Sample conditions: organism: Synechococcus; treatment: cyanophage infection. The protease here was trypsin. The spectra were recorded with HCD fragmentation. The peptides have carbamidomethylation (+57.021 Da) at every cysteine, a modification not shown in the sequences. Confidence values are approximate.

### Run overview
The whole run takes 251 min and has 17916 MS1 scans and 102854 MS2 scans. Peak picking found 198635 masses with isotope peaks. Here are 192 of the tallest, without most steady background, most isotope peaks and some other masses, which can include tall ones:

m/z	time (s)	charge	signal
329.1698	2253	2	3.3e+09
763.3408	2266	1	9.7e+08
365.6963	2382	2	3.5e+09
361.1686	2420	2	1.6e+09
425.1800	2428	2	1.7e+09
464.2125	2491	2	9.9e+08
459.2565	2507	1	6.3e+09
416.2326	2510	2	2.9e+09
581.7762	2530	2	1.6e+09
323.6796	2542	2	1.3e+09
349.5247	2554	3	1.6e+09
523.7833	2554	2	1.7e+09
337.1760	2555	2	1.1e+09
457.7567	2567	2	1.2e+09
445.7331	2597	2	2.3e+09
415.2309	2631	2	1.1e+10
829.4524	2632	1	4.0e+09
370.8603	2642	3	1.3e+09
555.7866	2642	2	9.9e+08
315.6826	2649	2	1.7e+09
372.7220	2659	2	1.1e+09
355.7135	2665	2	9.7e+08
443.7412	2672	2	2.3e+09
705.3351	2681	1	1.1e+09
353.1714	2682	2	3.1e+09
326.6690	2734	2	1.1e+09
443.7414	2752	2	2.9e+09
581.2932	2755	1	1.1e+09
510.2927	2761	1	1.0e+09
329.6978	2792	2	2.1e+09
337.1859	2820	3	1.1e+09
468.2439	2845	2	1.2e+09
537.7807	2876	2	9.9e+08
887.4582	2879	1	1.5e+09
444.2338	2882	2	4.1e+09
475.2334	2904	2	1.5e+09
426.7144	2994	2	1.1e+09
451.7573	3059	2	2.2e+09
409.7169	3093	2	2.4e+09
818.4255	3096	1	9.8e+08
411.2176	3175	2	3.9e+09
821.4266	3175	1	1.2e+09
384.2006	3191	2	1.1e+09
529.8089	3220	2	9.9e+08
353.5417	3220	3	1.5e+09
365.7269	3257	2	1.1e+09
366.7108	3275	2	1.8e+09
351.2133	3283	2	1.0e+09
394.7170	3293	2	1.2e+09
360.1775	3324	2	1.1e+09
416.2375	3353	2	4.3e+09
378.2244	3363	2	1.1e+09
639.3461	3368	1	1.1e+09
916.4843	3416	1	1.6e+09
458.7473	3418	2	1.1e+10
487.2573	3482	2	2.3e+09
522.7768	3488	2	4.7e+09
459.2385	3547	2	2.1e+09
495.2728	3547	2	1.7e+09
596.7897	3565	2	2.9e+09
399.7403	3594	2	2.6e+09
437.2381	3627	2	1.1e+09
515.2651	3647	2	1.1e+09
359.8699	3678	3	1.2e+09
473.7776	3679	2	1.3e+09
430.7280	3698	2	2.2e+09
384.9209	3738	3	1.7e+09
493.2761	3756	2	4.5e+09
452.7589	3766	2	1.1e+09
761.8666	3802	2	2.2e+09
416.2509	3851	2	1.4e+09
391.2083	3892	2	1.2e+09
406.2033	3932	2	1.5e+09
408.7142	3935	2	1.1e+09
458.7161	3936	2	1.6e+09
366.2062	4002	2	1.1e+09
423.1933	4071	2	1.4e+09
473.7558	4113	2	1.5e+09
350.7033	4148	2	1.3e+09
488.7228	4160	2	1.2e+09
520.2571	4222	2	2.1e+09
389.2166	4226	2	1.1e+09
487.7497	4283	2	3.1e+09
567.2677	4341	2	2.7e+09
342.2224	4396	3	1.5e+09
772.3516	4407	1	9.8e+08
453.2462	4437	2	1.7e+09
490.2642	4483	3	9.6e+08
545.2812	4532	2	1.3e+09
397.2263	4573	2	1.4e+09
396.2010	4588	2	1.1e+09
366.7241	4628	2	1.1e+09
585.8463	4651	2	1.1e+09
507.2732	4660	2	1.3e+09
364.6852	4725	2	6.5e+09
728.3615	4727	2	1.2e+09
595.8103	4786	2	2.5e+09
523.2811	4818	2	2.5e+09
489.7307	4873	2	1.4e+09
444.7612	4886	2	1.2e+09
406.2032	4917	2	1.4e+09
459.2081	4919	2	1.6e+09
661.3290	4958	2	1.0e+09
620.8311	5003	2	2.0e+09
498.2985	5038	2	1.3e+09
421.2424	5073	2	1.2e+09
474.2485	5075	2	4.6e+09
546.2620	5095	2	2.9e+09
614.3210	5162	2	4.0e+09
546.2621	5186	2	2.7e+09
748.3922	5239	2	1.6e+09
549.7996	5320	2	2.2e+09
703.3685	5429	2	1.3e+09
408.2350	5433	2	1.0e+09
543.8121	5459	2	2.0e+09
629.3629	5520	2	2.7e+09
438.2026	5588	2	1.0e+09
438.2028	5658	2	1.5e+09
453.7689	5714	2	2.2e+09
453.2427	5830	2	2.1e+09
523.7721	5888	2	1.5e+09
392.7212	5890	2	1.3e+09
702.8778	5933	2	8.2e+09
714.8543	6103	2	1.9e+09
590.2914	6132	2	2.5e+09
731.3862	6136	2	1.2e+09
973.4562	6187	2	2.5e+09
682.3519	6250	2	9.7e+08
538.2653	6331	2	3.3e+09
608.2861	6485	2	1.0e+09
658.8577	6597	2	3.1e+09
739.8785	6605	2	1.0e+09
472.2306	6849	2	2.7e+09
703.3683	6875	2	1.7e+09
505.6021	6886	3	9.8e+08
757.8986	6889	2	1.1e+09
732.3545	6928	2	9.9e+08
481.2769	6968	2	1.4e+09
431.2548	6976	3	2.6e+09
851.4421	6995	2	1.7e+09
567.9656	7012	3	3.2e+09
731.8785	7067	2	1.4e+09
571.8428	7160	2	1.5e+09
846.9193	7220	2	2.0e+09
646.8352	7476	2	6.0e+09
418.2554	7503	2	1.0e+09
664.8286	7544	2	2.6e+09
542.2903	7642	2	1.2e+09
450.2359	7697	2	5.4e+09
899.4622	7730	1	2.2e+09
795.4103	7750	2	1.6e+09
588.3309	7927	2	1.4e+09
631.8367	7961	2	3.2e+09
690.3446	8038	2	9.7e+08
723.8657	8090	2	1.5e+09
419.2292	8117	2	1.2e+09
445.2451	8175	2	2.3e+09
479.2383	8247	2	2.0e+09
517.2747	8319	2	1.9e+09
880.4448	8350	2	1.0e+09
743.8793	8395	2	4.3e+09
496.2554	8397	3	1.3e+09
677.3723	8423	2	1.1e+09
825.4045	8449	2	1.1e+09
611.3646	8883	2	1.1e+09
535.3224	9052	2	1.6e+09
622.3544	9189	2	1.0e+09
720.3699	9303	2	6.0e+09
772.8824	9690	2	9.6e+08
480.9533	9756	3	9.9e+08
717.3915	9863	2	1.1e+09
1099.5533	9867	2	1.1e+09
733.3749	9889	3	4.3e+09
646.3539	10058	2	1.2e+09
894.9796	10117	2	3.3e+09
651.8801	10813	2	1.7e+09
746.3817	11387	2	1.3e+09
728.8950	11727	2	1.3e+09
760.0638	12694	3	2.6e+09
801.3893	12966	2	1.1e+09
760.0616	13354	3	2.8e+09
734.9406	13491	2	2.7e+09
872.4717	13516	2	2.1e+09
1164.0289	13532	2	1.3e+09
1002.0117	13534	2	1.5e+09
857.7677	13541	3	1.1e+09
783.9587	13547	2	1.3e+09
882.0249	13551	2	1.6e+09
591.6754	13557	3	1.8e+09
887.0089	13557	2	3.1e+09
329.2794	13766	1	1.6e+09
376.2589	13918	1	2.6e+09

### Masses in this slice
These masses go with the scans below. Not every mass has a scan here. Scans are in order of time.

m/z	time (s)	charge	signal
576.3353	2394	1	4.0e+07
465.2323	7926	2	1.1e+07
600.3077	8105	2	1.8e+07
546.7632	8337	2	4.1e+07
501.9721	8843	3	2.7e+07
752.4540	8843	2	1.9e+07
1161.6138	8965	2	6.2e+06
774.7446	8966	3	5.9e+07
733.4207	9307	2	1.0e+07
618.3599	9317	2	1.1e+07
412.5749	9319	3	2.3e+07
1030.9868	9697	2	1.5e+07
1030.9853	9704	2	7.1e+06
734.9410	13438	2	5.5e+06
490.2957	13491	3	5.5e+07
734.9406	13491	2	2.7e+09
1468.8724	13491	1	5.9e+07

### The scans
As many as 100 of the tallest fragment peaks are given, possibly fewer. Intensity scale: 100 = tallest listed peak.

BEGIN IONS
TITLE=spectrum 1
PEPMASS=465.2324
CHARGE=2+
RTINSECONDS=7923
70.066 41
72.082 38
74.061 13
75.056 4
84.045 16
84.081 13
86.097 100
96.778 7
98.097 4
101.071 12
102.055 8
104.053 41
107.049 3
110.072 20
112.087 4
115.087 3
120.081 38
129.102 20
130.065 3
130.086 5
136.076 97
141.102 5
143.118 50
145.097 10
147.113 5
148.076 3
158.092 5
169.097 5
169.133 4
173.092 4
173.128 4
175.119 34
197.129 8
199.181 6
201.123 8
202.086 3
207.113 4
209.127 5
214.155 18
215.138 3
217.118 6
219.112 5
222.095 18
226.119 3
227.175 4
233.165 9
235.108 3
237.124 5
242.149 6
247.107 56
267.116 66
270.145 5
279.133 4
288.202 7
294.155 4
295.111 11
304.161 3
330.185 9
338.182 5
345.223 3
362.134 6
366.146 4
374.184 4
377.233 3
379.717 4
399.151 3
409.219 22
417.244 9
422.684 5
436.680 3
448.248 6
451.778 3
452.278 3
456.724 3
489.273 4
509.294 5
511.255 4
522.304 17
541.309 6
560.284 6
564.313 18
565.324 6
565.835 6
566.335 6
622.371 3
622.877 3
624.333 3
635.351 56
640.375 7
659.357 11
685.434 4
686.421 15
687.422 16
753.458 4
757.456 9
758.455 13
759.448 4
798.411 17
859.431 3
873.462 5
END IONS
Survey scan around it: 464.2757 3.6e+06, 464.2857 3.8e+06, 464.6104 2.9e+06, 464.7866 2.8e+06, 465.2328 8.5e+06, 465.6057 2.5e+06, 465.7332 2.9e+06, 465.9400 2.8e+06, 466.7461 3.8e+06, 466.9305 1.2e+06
Annotated peaks: y(1) at 175.119 | y(2) at 304.161 | y(3) at 417.244 | y(4) at 564.313 | y(5) at 635.351 | y(6) at 798.411 | b(2) at 295.111 | b(3) at 366.146 | y(1)-17 at 158.092 | a(2) at 267.116 | internal YA-28 at 207.113 | internal AF at 219.112 | internal YA at 235.108 | immonium E-18 at 84.045 | immonium L/I at 86.097 | immonium E at 102.055 | immonium M at 104.053 | immonium R-17 at 112.087 | immonium F at 120.081 | immonium Y at 136.076
Candidates:
1) MYAFLER (high, 99%)

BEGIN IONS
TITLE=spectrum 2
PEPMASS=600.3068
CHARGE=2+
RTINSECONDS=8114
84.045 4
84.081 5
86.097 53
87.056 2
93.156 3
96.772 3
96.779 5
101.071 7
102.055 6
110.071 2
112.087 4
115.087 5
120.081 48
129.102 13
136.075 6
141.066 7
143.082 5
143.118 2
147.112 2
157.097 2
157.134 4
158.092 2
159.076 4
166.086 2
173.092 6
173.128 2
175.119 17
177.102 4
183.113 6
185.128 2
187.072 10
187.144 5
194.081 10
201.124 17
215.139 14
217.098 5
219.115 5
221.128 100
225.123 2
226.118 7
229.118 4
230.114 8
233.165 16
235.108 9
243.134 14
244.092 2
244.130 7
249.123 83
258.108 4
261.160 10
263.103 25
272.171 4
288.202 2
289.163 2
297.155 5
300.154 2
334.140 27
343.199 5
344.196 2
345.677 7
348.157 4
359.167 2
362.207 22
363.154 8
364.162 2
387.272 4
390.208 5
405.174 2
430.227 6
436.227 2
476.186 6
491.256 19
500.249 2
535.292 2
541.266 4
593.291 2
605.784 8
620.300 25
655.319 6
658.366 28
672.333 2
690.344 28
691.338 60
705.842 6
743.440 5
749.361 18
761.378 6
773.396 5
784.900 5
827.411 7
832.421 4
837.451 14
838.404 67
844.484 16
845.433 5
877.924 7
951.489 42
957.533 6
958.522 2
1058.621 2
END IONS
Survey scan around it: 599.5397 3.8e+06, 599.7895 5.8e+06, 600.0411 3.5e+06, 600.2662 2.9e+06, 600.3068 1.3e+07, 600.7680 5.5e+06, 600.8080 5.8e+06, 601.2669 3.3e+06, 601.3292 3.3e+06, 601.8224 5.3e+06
Annotated peaks: y(1) at 175.119 | y(2) at 289.163 | y(3) at 390.208 | y(4) at 491.256 | y(5) at 620.300 | y(6) at 691.338 | y(7) at 838.404 | y(8) at 951.489 | b(2) at 249.123 | b(3) at 362.207 | y(1)-17 at 158.092 | y(9)-17^2 at 541.266 | b(3)-18 at 344.196 | a(2) at 221.128 | internal FA at 219.115 | internal FL-28 at 233.165 | internal FL at 261.160 | internal FAE at 348.157 | immonium E-18 at 84.045 | immonium L/I at 86.097 | immonium N at 87.056 | immonium E at 102.055 | immonium R-17 at 112.087 | immonium F at 120.081
Candidates:
1) TFLFAETTNR (high, 99%)

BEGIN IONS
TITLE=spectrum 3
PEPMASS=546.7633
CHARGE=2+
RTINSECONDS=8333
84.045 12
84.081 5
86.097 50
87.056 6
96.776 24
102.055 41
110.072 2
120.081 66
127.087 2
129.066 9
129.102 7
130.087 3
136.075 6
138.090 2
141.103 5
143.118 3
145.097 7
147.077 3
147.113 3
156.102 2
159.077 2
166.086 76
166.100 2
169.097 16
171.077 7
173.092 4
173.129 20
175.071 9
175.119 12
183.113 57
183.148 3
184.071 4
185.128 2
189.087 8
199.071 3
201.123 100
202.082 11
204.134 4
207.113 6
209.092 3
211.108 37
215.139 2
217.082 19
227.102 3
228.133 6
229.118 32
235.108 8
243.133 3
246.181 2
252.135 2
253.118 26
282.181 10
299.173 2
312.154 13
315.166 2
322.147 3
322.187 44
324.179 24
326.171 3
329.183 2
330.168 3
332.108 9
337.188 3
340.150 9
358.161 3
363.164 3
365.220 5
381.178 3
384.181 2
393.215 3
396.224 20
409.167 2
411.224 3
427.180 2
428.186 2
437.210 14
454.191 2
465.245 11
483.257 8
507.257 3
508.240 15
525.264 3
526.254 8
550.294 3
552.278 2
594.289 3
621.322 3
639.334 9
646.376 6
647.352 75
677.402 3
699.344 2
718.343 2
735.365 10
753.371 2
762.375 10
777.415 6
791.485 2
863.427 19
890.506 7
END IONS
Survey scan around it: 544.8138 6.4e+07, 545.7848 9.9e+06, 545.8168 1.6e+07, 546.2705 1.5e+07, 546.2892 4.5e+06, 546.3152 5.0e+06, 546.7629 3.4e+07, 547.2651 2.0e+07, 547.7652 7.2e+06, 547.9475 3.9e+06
Annotated peaks: y(1) at 166.086 | y(2) at 253.118 | y(3) at 340.150 | y(4) at 454.191 | y(7) at 735.365 | b(2) at 229.118 | b(3) at 358.161 | b(5) at 526.254 | b(6) at 639.334 | b(7) at 753.371 | y(2)-18 at 235.108 | y(7)-17 at 718.343 | b(2)-18 at 211.108 | b(5)-18 at 508.240 | b(6)-18 at 621.322 | a(1) at 102.055 | a(2) at 201.123 | a(3) at 330.168 | internal PA-28 at 141.103 | internal SS-28 at 147.077 | internal PA at 169.097 | internal SS at 175.071 | internal NS-18 at 184.071 | internal AL at 185.128 | internal NS at 202.082 | internal EP-18 at 209.092 | internal EP at 227.102 | internal LN at 228.133 | internal PAL at 282.181 | internal ALN at 299.173 | internal LNS at 315.166 | internal VEP at 326.171 | internal PALN at 396.224 | internal EPAL at 411.224 | internal PALNS at 483.257 | immonium E-18 at 84.045 | immonium L/I at 86.097 | immonium N at 87.056 | immonium F at 120.081
Candidates:
1) EVEPALNSSF (high, 99%)

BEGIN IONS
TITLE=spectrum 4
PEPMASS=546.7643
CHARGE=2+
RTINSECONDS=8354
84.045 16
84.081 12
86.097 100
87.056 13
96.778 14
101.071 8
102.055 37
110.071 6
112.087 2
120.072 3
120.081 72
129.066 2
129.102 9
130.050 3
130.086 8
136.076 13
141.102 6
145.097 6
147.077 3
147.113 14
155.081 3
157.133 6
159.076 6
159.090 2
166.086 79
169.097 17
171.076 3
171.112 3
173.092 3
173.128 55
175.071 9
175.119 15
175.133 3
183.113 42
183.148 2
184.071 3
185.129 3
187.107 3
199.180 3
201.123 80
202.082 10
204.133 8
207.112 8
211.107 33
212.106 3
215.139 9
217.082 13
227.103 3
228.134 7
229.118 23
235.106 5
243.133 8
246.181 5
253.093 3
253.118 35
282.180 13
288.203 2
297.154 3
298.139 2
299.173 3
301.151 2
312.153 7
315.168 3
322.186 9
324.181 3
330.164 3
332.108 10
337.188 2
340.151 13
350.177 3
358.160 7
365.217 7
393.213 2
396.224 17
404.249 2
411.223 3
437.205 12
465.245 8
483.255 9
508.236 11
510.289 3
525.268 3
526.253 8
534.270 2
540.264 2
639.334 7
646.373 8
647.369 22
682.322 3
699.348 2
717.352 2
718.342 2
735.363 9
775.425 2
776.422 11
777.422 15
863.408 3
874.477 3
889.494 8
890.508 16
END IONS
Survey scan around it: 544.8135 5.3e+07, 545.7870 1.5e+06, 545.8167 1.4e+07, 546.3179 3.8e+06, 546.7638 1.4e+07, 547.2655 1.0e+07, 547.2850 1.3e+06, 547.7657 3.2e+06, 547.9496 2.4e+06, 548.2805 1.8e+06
The same precursor as scan 3 and at about the same time. Shared peaks include that scan's b(2), b(3), b(5), b(6), y(1), y(2), y(3) and y(7).
Annotated peaks: y(1) at 166.086 | y(2) at 253.118 | y(3) at 340.151 | y(7) at 735.363 | b(2) at 229.118 | b(3) at 358.160 | b(5) at 526.253 | b(6) at 639.334 | y(2)-18 at 235.106 | y(7)-18 at 717.352 | y(7)-17 at 718.342 | b(2)-18 at 211.107 | b(4)-18 at 437.205 | b(5)-18 at 508.236 | a(1) at 102.055 | a(2) at 201.123 | a(3) at 330.164 | internal PA-28 at 141.102 | internal SS-28 at 147.077 | internal AL-28 at 157.133 | internal PA at 169.097 | internal SS at 175.071 | internal NS-18 at 184.071 | internal AL at 185.129 | internal NS at 202.082 | internal EP at 227.103 | internal LN at 228.134 | internal PAL at 282.180 | internal LNS-18 at 297.154 | internal EPA at 298.139 | internal ALN at 299.173 | internal LNS at 315.168 | internal PALN at 396.224 | internal EPAL at 411.223 | internal PALNS at 483.255 | immonium E-18 at 84.045 | immonium L/I at 86.097 | immonium N at 87.056 | immonium F at 120.081
Candidates:
1) EVEPALNSSF (high, 99%)

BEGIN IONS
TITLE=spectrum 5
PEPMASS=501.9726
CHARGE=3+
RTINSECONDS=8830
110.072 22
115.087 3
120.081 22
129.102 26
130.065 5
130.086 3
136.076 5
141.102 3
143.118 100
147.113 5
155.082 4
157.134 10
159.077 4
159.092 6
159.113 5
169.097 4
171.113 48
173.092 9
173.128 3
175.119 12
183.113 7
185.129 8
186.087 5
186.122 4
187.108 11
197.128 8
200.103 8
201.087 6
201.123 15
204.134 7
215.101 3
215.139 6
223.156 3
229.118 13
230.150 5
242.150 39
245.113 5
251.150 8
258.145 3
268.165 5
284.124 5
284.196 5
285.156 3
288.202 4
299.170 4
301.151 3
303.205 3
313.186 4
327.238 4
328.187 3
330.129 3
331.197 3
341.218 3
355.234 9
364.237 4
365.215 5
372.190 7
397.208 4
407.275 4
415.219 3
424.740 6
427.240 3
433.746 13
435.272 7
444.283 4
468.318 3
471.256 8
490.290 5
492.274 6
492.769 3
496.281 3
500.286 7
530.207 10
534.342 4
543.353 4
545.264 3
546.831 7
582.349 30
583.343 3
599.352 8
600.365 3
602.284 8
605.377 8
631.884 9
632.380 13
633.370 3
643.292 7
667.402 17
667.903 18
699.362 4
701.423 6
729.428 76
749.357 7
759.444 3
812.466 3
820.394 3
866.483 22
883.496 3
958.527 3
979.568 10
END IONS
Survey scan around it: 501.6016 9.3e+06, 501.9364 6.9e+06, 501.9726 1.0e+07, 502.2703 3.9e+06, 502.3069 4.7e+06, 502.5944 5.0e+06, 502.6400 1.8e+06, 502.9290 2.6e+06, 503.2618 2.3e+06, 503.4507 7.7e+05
Annotated peaks: y(1) at 175.119 | y(7) at 729.428 | y(7)^2 at 365.215 | y(8) at 866.483 | y(8)^2 at 433.746 | y(9) at 979.568 | y(9)^2 at 490.290 | y(10)^2 at 546.831 | y(11)^2 at 582.349 | y(12)^2 at 631.884 | y(13)^2 at 667.402 | b(2) at 171.113 | b(3) at 242.150 | b(4) at 341.218 | y(8)-18^2 at 424.740 | a(2) at 143.118 | internal PG at 155.082 | internal IA-28 at 157.134 | internal VS-28 at 159.113 | internal VS-18 at 169.097 | internal IA at 185.129 | internal VS at 187.108 | internal LH-28 at 223.156 | internal LH at 251.150 | internal PGL at 268.165 | internal IAV at 284.196 | internal IAVA at 355.234 | internal LLH at 364.237 | internal ALLH at 435.272 | immonium H at 110.072 | y(12)^2 M+1 at 632.380 | y(13)^2 M+1 at 667.903
Candidates:
1) GIAVALLHPGLVSTR (high, 99%)

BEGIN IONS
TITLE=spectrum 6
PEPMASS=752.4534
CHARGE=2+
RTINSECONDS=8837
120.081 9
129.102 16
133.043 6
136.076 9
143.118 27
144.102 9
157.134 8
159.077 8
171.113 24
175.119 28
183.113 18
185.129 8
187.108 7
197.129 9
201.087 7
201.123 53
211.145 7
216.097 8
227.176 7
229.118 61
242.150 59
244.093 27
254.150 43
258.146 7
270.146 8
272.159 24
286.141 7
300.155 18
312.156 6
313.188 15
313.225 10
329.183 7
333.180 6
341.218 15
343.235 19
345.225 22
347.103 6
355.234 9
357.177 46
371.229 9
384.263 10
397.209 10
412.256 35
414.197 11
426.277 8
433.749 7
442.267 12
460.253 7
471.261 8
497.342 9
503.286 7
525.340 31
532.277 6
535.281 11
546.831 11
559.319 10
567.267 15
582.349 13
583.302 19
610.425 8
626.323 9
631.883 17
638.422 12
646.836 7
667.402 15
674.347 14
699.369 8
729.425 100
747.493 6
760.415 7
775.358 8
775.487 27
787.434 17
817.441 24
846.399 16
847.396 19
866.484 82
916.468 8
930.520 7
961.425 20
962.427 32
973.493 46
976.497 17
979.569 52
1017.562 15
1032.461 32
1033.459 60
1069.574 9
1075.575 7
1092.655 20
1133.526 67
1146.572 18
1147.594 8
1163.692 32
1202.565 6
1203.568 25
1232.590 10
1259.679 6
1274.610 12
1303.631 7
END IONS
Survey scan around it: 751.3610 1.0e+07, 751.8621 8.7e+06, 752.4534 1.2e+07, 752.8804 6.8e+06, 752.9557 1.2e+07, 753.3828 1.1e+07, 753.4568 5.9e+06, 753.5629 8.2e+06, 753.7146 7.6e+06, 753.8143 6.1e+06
The same neutral mass as scan 5, in a different charge state and at about the same time. The peaks in common include scan 5's y(7), y(8), y(8)^2, y(9), y(10)^2, y(11)^2, y(12)^2 and y(13)^2.
Annotated peaks: y(1) at 175.119 | y(7) at 729.425 | y(8) at 866.484 | y(8)^2 at 433.749 | y(9) at 979.569 | y(10) at 1092.655 | y(10)^2 at 546.831 | y(11) at 1163.692 | y(11)^2 at 582.349 | y(12)^2 at 631.883 | y(13)^2 at 667.402 | b(2) at 171.113 | b(3) at 242.150 | b(4) at 341.218 | b(5) at 412.256 | b(6) at 525.340 | b(7) at 638.422 | b(8) at 775.487 | a(2) at 143.118 | a(4) at 313.225 | a(5) at 384.263 | a(6) at 497.342 | a(8) at 747.493 | internal IAVA at 355.234
Candidates:
1) GIAVALLHPGLVSTR (high, 99%)

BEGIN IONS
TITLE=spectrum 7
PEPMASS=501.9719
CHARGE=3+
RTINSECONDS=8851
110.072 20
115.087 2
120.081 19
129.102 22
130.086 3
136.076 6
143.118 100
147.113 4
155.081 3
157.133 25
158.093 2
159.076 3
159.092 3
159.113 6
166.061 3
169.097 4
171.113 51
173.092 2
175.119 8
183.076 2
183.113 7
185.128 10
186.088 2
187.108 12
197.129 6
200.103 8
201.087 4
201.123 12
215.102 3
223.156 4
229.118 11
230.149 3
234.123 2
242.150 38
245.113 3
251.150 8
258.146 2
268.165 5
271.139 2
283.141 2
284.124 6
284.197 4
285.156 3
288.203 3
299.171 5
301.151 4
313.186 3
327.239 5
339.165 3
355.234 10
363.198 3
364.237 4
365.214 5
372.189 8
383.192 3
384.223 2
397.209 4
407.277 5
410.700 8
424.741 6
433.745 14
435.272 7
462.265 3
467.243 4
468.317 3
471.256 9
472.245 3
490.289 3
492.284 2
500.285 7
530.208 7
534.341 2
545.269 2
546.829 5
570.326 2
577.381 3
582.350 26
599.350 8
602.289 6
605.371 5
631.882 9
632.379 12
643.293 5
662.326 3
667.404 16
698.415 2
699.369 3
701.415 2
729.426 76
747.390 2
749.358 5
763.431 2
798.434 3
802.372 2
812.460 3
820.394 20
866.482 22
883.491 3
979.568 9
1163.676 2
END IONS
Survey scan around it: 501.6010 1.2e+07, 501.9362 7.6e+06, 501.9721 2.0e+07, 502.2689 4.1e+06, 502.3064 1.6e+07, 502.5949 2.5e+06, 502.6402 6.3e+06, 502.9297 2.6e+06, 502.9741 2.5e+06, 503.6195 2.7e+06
Same neutral mass as scan 6, at another charge and at about the same time. Recurring here: that scan's y(8), y(8)^2, y(9), y(10)^2, y(11), y(11)^2, y(12)^2 and y(13)^2.
Annotated peaks: y(1) at 175.119 | y(3) at 363.198 | y(4) at 462.265 | y(6) at 632.379 | y(7) at 729.426 | y(7)^2 at 365.214 | y(8) at 866.482 | y(8)^2 at 433.745 | y(9) at 979.568 | y(9)^2 at 490.289 | y(10)^2 at 546.829 | y(11) at 1163.676 | y(11)^2 at 582.350 | y(12)^2 at 631.882 | y(13)^2 at 667.404 | b(2) at 171.113 | b(3) at 242.150 | y(1)-17 at 158.093 | y(8)-18^2 at 424.741 | a(2) at 143.118 | internal PG at 155.081 | internal IA-28 at 157.133 | internal VS-28 at 159.113 | internal VS-18 at 169.097 | internal IA at 185.128 | internal VS at 187.108 | internal LH-28 at 223.156 | internal LH at 251.150 | internal PGL at 268.165 | internal IAV at 284.197 | internal IAVA at 355.234 | internal LLH at 364.237 | internal ALLH at 435.272 | immonium H at 110.072
Candidates:
1) GIAVALLHPGLVSTR (high, 99%)

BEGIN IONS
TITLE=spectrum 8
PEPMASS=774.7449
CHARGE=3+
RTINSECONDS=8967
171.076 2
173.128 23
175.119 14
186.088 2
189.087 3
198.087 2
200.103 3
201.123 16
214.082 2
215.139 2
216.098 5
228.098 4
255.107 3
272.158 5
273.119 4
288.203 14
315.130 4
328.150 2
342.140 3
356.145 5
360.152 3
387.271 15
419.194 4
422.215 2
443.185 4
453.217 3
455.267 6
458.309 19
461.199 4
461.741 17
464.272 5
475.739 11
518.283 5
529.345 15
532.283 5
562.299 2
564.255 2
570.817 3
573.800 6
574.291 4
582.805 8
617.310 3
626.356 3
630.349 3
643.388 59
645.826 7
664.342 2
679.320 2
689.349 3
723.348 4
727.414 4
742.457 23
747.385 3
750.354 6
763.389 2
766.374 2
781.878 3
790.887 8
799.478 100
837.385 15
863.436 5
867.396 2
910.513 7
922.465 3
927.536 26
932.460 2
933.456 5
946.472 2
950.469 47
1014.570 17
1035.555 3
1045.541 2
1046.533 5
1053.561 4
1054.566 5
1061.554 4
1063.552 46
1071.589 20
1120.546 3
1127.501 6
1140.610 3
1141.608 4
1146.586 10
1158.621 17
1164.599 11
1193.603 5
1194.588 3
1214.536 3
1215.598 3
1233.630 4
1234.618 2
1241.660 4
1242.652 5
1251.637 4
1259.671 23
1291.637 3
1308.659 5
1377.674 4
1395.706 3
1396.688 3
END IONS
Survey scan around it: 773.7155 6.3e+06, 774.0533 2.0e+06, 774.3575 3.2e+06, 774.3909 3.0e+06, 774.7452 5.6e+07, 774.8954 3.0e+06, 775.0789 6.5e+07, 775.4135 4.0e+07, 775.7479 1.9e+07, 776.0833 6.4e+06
Annotated peaks: nothing assigned
Candidates: unknown

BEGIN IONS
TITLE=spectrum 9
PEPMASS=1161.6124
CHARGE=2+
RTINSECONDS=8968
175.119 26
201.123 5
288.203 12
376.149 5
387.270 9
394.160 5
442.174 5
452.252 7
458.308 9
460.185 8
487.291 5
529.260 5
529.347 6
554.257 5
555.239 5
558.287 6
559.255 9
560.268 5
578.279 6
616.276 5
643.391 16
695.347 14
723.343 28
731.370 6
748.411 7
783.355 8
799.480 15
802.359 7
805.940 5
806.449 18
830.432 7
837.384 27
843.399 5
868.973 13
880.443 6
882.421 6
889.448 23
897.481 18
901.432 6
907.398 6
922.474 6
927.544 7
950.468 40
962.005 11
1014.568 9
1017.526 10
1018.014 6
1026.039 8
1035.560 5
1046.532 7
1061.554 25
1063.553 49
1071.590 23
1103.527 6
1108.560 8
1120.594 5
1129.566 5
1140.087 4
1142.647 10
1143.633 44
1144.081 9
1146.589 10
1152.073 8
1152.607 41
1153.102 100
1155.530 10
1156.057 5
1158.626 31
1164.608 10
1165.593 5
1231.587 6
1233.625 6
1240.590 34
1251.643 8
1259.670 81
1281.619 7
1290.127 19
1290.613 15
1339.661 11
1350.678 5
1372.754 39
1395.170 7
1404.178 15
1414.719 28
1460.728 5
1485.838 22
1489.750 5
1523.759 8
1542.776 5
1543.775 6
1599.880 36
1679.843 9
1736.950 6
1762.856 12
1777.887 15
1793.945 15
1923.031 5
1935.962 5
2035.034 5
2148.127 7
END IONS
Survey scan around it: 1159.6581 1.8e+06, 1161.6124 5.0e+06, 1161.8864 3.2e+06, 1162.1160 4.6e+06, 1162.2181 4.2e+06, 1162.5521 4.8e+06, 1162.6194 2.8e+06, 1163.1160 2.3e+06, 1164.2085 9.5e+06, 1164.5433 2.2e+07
Annotated peaks: nothing assigned
Candidates: none found

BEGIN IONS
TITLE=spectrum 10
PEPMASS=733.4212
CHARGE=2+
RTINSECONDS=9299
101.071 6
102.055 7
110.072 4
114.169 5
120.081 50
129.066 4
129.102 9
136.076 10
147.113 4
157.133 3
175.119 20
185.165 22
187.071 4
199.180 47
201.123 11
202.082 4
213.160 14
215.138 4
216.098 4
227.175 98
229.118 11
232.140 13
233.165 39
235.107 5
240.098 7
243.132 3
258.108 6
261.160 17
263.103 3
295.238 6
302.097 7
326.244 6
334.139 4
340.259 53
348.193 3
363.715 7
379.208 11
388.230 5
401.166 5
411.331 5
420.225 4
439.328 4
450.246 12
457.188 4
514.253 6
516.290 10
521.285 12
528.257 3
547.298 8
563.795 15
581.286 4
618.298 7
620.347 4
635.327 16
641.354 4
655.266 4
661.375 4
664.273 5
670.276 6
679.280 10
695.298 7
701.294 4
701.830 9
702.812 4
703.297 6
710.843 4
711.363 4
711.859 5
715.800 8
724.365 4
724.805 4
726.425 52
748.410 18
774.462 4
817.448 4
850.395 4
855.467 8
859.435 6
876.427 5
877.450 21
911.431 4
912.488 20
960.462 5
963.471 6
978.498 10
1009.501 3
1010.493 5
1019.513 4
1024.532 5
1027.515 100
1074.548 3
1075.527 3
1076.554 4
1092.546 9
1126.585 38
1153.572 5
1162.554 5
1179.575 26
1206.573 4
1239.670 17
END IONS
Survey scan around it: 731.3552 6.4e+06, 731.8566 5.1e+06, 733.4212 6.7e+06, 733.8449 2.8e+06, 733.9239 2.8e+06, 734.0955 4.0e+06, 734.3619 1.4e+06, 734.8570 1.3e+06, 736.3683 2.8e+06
Annotated peaks: nothing assigned
Candidates: none found

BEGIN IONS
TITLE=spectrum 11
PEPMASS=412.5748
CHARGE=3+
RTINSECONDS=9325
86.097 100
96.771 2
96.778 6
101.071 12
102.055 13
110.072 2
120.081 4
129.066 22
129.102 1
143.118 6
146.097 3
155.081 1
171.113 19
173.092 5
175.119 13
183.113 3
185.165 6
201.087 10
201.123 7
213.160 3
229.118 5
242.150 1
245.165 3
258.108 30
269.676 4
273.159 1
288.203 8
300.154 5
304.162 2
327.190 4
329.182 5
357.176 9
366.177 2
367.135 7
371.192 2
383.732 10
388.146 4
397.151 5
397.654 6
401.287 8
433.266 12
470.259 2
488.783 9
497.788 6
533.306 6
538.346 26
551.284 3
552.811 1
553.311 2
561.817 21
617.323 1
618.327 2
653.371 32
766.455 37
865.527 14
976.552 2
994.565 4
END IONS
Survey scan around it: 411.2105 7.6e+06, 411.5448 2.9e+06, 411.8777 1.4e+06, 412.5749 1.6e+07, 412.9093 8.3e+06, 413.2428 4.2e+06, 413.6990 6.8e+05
Annotated peaks: y(1) at 175.119 | y(2) at 288.203 | y(3) at 401.287 | y(4) at 538.346 | y(4)^2 at 269.676 | y(5) at 653.371 | y(5)^2 at 327.190 | y(6) at 766.455 | y(6)^2 at 383.732 | y(7) at 865.527 | y(7)^2 at 433.266 | y(8) at 994.565 | y(8)^2 at 497.788 | y(9)^2 at 533.306 | y(10)^2 at 561.817 | b(2) at 171.113 | b(3) at 242.150 | b(4) at 371.192 | b(5) at 470.259 | y(8)-18 at 976.552 | y(8)-18^2 at 488.783 | y(10)-18^2 at 552.811 | a(2) at 143.118 | internal GA-28 at 101.071 | internal GA at 129.066 | internal AE-28 at 173.092 | internal VI-28 at 185.165 | internal AE at 201.087 | internal EV-28 at 201.123 | internal VI at 213.160 | internal EV at 229.118 | internal GAE at 258.108 | internal AEV at 300.154 | internal GAEV at 357.176 | internal IDH at 366.177 | immonium L/I at 86.097 | immonium E at 102.055 | immonium H at 110.072
Candidates:
1) LGAEVIDHLLR (high, 99%)

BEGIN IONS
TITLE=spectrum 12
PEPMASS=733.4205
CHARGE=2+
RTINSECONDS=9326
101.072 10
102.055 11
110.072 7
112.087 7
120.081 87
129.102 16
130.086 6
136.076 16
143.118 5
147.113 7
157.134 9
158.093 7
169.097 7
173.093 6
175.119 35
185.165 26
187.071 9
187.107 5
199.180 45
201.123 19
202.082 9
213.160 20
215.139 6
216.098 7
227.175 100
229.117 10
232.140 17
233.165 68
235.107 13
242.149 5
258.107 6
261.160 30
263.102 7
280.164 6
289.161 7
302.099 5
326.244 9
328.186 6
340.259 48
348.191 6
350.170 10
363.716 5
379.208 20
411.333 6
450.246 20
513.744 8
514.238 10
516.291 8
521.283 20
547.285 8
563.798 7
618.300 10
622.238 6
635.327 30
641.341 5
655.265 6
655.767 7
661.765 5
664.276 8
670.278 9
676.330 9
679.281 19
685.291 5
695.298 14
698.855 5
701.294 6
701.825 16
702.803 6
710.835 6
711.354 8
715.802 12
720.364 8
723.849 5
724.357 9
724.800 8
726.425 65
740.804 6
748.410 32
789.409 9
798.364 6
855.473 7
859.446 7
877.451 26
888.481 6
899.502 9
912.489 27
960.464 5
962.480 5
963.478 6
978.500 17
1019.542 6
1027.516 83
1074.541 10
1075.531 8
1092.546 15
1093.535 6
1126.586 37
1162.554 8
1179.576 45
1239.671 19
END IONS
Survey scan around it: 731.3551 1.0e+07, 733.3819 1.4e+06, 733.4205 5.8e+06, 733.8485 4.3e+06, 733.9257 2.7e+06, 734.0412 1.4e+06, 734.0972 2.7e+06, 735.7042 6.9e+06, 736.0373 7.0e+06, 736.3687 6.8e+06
Annotated peaks: nothing assigned
Candidates: none found

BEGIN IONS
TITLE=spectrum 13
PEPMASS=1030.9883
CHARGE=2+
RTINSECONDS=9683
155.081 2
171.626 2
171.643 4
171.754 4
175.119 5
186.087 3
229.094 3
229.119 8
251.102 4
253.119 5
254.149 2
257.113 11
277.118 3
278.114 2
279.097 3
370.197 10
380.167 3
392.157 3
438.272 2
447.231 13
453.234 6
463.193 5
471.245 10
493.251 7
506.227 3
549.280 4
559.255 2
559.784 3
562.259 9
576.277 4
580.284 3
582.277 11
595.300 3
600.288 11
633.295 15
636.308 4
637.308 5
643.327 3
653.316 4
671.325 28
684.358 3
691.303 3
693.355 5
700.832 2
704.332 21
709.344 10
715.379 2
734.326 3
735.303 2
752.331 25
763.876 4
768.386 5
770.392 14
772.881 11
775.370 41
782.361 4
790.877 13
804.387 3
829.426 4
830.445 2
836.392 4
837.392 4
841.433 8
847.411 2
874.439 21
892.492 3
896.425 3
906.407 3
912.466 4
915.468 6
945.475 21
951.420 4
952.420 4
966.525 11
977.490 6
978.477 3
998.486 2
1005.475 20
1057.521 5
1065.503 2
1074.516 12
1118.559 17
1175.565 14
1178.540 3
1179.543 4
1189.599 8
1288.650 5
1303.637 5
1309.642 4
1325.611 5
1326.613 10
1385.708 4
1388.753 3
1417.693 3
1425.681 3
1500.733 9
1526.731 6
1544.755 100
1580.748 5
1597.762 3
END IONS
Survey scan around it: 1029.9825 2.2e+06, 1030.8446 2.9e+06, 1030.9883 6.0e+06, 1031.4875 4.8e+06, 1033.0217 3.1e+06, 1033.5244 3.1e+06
Annotated peaks: y(2) at 253.119 | y(12) at 1309.642 | b(2) at 186.087 | b(4) at 380.167 | b(5) at 493.251 | b(6) at 580.284 | b(7) at 637.308 | b(8) at 752.331 | b(10) at 906.407 | b(11) at 1005.475 | b(12) at 1118.559 | b(12)^2 at 559.784 | b(13) at 1189.599 | b(13)^2 at 595.300 | b(14) at 1303.637 | b(15) at 1417.693 | b(15)^2 at 709.344 | b(16) at 1580.748 | b(16)^2 at 790.877 | b(17)^2 at 847.411 | b(8)-18 at 734.326 | b(8)-17 at 735.303 | b(15)-17^2 at 700.832 | b(16)-17^2 at 782.361 | b(18)-17^2 at 896.425 | internal PGV at 254.149 | internal NNY at 392.157 | internal PGVIA at 438.272 | internal ANNY at 463.193 | internal NYID at 506.227
Candidates:
1) ANHGISGDPGVIANNYIDYA (high, 99%)

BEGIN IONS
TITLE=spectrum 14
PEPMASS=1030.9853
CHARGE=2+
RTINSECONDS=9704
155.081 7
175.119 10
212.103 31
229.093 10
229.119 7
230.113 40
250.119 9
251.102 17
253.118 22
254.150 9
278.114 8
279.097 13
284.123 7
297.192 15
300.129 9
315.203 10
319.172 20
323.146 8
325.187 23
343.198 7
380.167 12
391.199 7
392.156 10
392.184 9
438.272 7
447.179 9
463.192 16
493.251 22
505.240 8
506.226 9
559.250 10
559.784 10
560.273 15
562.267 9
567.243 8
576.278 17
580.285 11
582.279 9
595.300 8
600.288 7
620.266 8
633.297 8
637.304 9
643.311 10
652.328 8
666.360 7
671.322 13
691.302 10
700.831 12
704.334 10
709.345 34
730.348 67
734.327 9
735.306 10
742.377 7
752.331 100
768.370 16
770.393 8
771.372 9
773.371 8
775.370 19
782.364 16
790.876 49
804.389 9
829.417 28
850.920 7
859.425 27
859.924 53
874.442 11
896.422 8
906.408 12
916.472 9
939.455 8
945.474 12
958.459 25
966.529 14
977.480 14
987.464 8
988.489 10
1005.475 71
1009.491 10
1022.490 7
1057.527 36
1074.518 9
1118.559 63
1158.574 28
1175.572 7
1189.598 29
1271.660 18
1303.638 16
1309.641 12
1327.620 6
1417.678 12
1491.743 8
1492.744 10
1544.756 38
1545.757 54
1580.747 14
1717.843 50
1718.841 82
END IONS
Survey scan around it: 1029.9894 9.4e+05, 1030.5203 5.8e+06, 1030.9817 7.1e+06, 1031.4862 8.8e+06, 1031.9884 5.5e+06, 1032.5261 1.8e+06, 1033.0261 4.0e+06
The same precursor as scan 13 and at about the same time. Shared peaks include scan 13's b(13)^2, b(14), b(15), b(15)^2, b(16), b(16)^2, y(2) and y(12).
Annotated peaks: y(2) at 253.118 | y(12) at 1309.641 | b(3) at 323.146 | b(4) at 380.167 | b(5) at 493.251 | b(6) at 580.285 | b(7) at 637.304 | b(8) at 752.331 | b(10) at 906.408 | b(11) at 1005.475 | b(12) at 1118.559 | b(12)^2 at 559.784 | b(13) at 1189.598 | b(13)^2 at 595.300 | b(14) at 1303.638 | b(14)^2 at 652.328 | b(15) at 1417.678 | b(15)^2 at 709.345 | b(16) at 1580.747 | b(16)^2 at 790.876 | b(8)-18 at 734.327 | b(8)-17 at 735.306 | b(11)-18 at 987.464 | b(15)-17^2 at 700.831 | b(16)-17^2 at 782.364 | b(18)-17^2 at 896.422 | a(11) at 977.480 | internal PGV at 254.150 | internal ANN at 300.129 | internal NYI at 391.199 | internal NNY at 392.156 | internal YID at 392.184 | internal PGVIA at 438.272 | internal ANNY at 463.192 | internal NNYI at 505.240 | internal NYID at 506.226
Candidates:
1) ANHGISGDPGVIANNYIDYA (high, 99%)

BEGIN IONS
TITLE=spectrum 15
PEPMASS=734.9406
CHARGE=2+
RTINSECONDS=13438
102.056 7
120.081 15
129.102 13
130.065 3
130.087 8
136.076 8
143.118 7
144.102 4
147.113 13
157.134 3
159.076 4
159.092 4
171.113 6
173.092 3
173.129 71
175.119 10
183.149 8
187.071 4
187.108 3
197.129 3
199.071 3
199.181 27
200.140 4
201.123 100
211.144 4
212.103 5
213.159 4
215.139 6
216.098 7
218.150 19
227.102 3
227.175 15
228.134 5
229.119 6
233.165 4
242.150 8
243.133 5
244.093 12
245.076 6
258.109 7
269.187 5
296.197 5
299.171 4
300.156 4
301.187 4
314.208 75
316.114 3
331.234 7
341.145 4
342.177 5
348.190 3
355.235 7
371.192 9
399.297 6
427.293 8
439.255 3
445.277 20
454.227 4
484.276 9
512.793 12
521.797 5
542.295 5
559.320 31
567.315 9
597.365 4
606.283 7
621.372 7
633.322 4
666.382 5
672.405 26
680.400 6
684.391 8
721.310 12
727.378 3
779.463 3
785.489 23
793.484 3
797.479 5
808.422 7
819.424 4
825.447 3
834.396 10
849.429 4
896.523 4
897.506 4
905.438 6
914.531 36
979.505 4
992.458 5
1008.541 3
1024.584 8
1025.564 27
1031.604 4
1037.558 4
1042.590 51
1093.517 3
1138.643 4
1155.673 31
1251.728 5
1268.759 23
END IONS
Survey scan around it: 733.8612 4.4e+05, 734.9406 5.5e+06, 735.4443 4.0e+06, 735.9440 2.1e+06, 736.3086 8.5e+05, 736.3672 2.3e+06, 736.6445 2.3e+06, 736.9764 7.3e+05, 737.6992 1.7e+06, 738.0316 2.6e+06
Annotated peaks: y(1) at 147.113 | y(2) at 218.150 | y(3) at 331.234 | y(4) at 445.277 | y(5) at 559.320 | y(6) at 672.405 | y(7) at 785.489 | y(8) at 914.531 | y(9) at 1042.590 | y(9)^2 at 521.797 | y(10) at 1155.673 | y(11) at 1268.759 | b(2) at 201.123 | b(3) at 314.208 | b(4) at 427.293 | b(6) at 684.391 | b(7) at 797.479 | b(10) at 1138.643 | b(11) at 1251.728 | y(1)-18 at 129.102 | y(1)-17 at 130.087 | y(2)-18 at 200.140 | y(5)-17 at 542.295 | y(8)-18 at 896.523 | y(8)-17 at 897.506 | y(9)-17 at 1025.564 | y(9)-18^2 at 512.793 | b(3)-18 at 296.197 | b(6)-18 at 666.382 | b(7)-18 at 779.463 | a(2) at 173.129 | a(4) at 399.297 | internal LI-28 at 199.181 | internal VL at 213.159 | internal EL-28 at 215.139 | internal LI at 227.175 | internal IN at 228.134 | internal IQ at 242.150 | internal EL at 243.133 | internal QE at 258.109 | internal NIA at 299.171 | internal INN at 342.177 | internal LIQ at 355.235 | internal IQE at 371.192 | internal LIQE at 484.276 | immonium E at 102.056
Candidates:
1) TVLIQELINNIAK (high, 99%)

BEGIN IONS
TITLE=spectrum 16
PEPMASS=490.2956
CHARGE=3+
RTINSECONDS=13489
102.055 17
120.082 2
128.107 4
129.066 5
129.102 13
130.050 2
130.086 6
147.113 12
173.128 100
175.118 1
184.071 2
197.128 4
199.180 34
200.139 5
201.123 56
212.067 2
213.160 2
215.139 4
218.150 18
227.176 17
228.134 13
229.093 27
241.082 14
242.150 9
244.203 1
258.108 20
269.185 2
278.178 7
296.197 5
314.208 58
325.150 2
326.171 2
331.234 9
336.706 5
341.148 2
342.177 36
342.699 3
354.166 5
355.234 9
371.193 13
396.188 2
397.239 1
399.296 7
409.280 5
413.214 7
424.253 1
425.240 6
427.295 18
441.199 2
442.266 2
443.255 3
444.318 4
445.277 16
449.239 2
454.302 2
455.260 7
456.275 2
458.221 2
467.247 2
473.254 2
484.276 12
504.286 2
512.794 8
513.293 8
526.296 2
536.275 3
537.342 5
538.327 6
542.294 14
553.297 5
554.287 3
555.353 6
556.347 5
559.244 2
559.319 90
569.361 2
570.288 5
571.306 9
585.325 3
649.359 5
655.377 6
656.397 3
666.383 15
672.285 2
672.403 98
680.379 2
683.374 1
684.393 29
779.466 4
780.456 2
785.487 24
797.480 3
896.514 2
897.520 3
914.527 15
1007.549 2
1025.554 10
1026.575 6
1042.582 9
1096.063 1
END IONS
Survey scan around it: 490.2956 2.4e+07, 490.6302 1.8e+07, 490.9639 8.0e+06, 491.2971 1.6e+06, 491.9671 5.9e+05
Same neutral mass as scan 15, in a different charge state. Recurring here: that scan's y(2), y(3), y(4), y(5), y(6), y(7), y(8) and y(9).
Annotated peaks: y(1) at 147.113 | y(2) at 218.150 | y(3) at 331.234 | y(4) at 445.277 | y(5) at 559.319 | y(6) at 672.403 | y(6)^2 at 336.706 | y(7) at 785.487 | y(8) at 914.527 | y(9) at 1042.582 | b(2) at 201.123 | b(3) at 314.208 | b(4) at 427.295 | b(5) at 555.353 | b(6) at 684.393 | b(7) at 797.480 | y(1)-18 at 129.102 | y(1)-17 at 130.086 | y(2)-18 at 200.139 | y(5)-17 at 542.294 | y(6)-17 at 655.377 | y(8)-18 at 896.514 | y(9)-17 at 1025.554 | y(9)-18^2 at 512.794 | b(3)-18 at 296.197 | b(4)-18 at 409.280 | b(5)-18 at 537.342 | b(5)-17 at 538.327 | b(6)-18 at 666.383 | b(7)-18 at 779.466 | b(7)-17 at 780.456 | a(2) at 173.128 | a(4) at 399.296 | a(6) at 656.397 | internal LI-28 at 199.180 | internal VL at 213.160 | internal LI at 227.176 | internal IN at 228.134 | internal NN at 229.093 | internal IQ at 242.150 | internal QE at 258.108 | internal INN at 342.177 | internal LIQ at 355.234 | internal IQE at 371.193 | internal NNIA at 413.214 | internal VLIQ at 454.302 | internal LINN at 455.260 | internal LIQE at 484.276 | immonium E at 102.055 | y(9)-18^2 M+1 at 513.293
Candidates:
1) TVLIQELINNIAK (high, 99%)

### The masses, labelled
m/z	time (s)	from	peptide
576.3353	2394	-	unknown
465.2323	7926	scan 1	MYAFLER
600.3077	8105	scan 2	TFLFAETTNR
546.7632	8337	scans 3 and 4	EVEPALNSSF
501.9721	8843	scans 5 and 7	GIAVALLHPGLVSTR
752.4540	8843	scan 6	GIAVALLHPGLVSTR
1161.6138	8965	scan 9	unknown
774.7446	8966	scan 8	unknown
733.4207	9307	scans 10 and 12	unknown
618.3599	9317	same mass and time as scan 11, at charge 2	LGAEVIDHLLR
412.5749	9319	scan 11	LGAEVIDHLLR
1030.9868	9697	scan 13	ANHGISGDPGVIANNYIDYA
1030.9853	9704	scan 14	ANHGISGDPGVIANNYIDYA
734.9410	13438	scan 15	TVLIQELINNIAK
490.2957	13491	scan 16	TVLIQELINNIAK
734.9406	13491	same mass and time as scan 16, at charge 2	TVLIQELINNIAK
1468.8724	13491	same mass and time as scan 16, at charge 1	TVLIQELINNIAK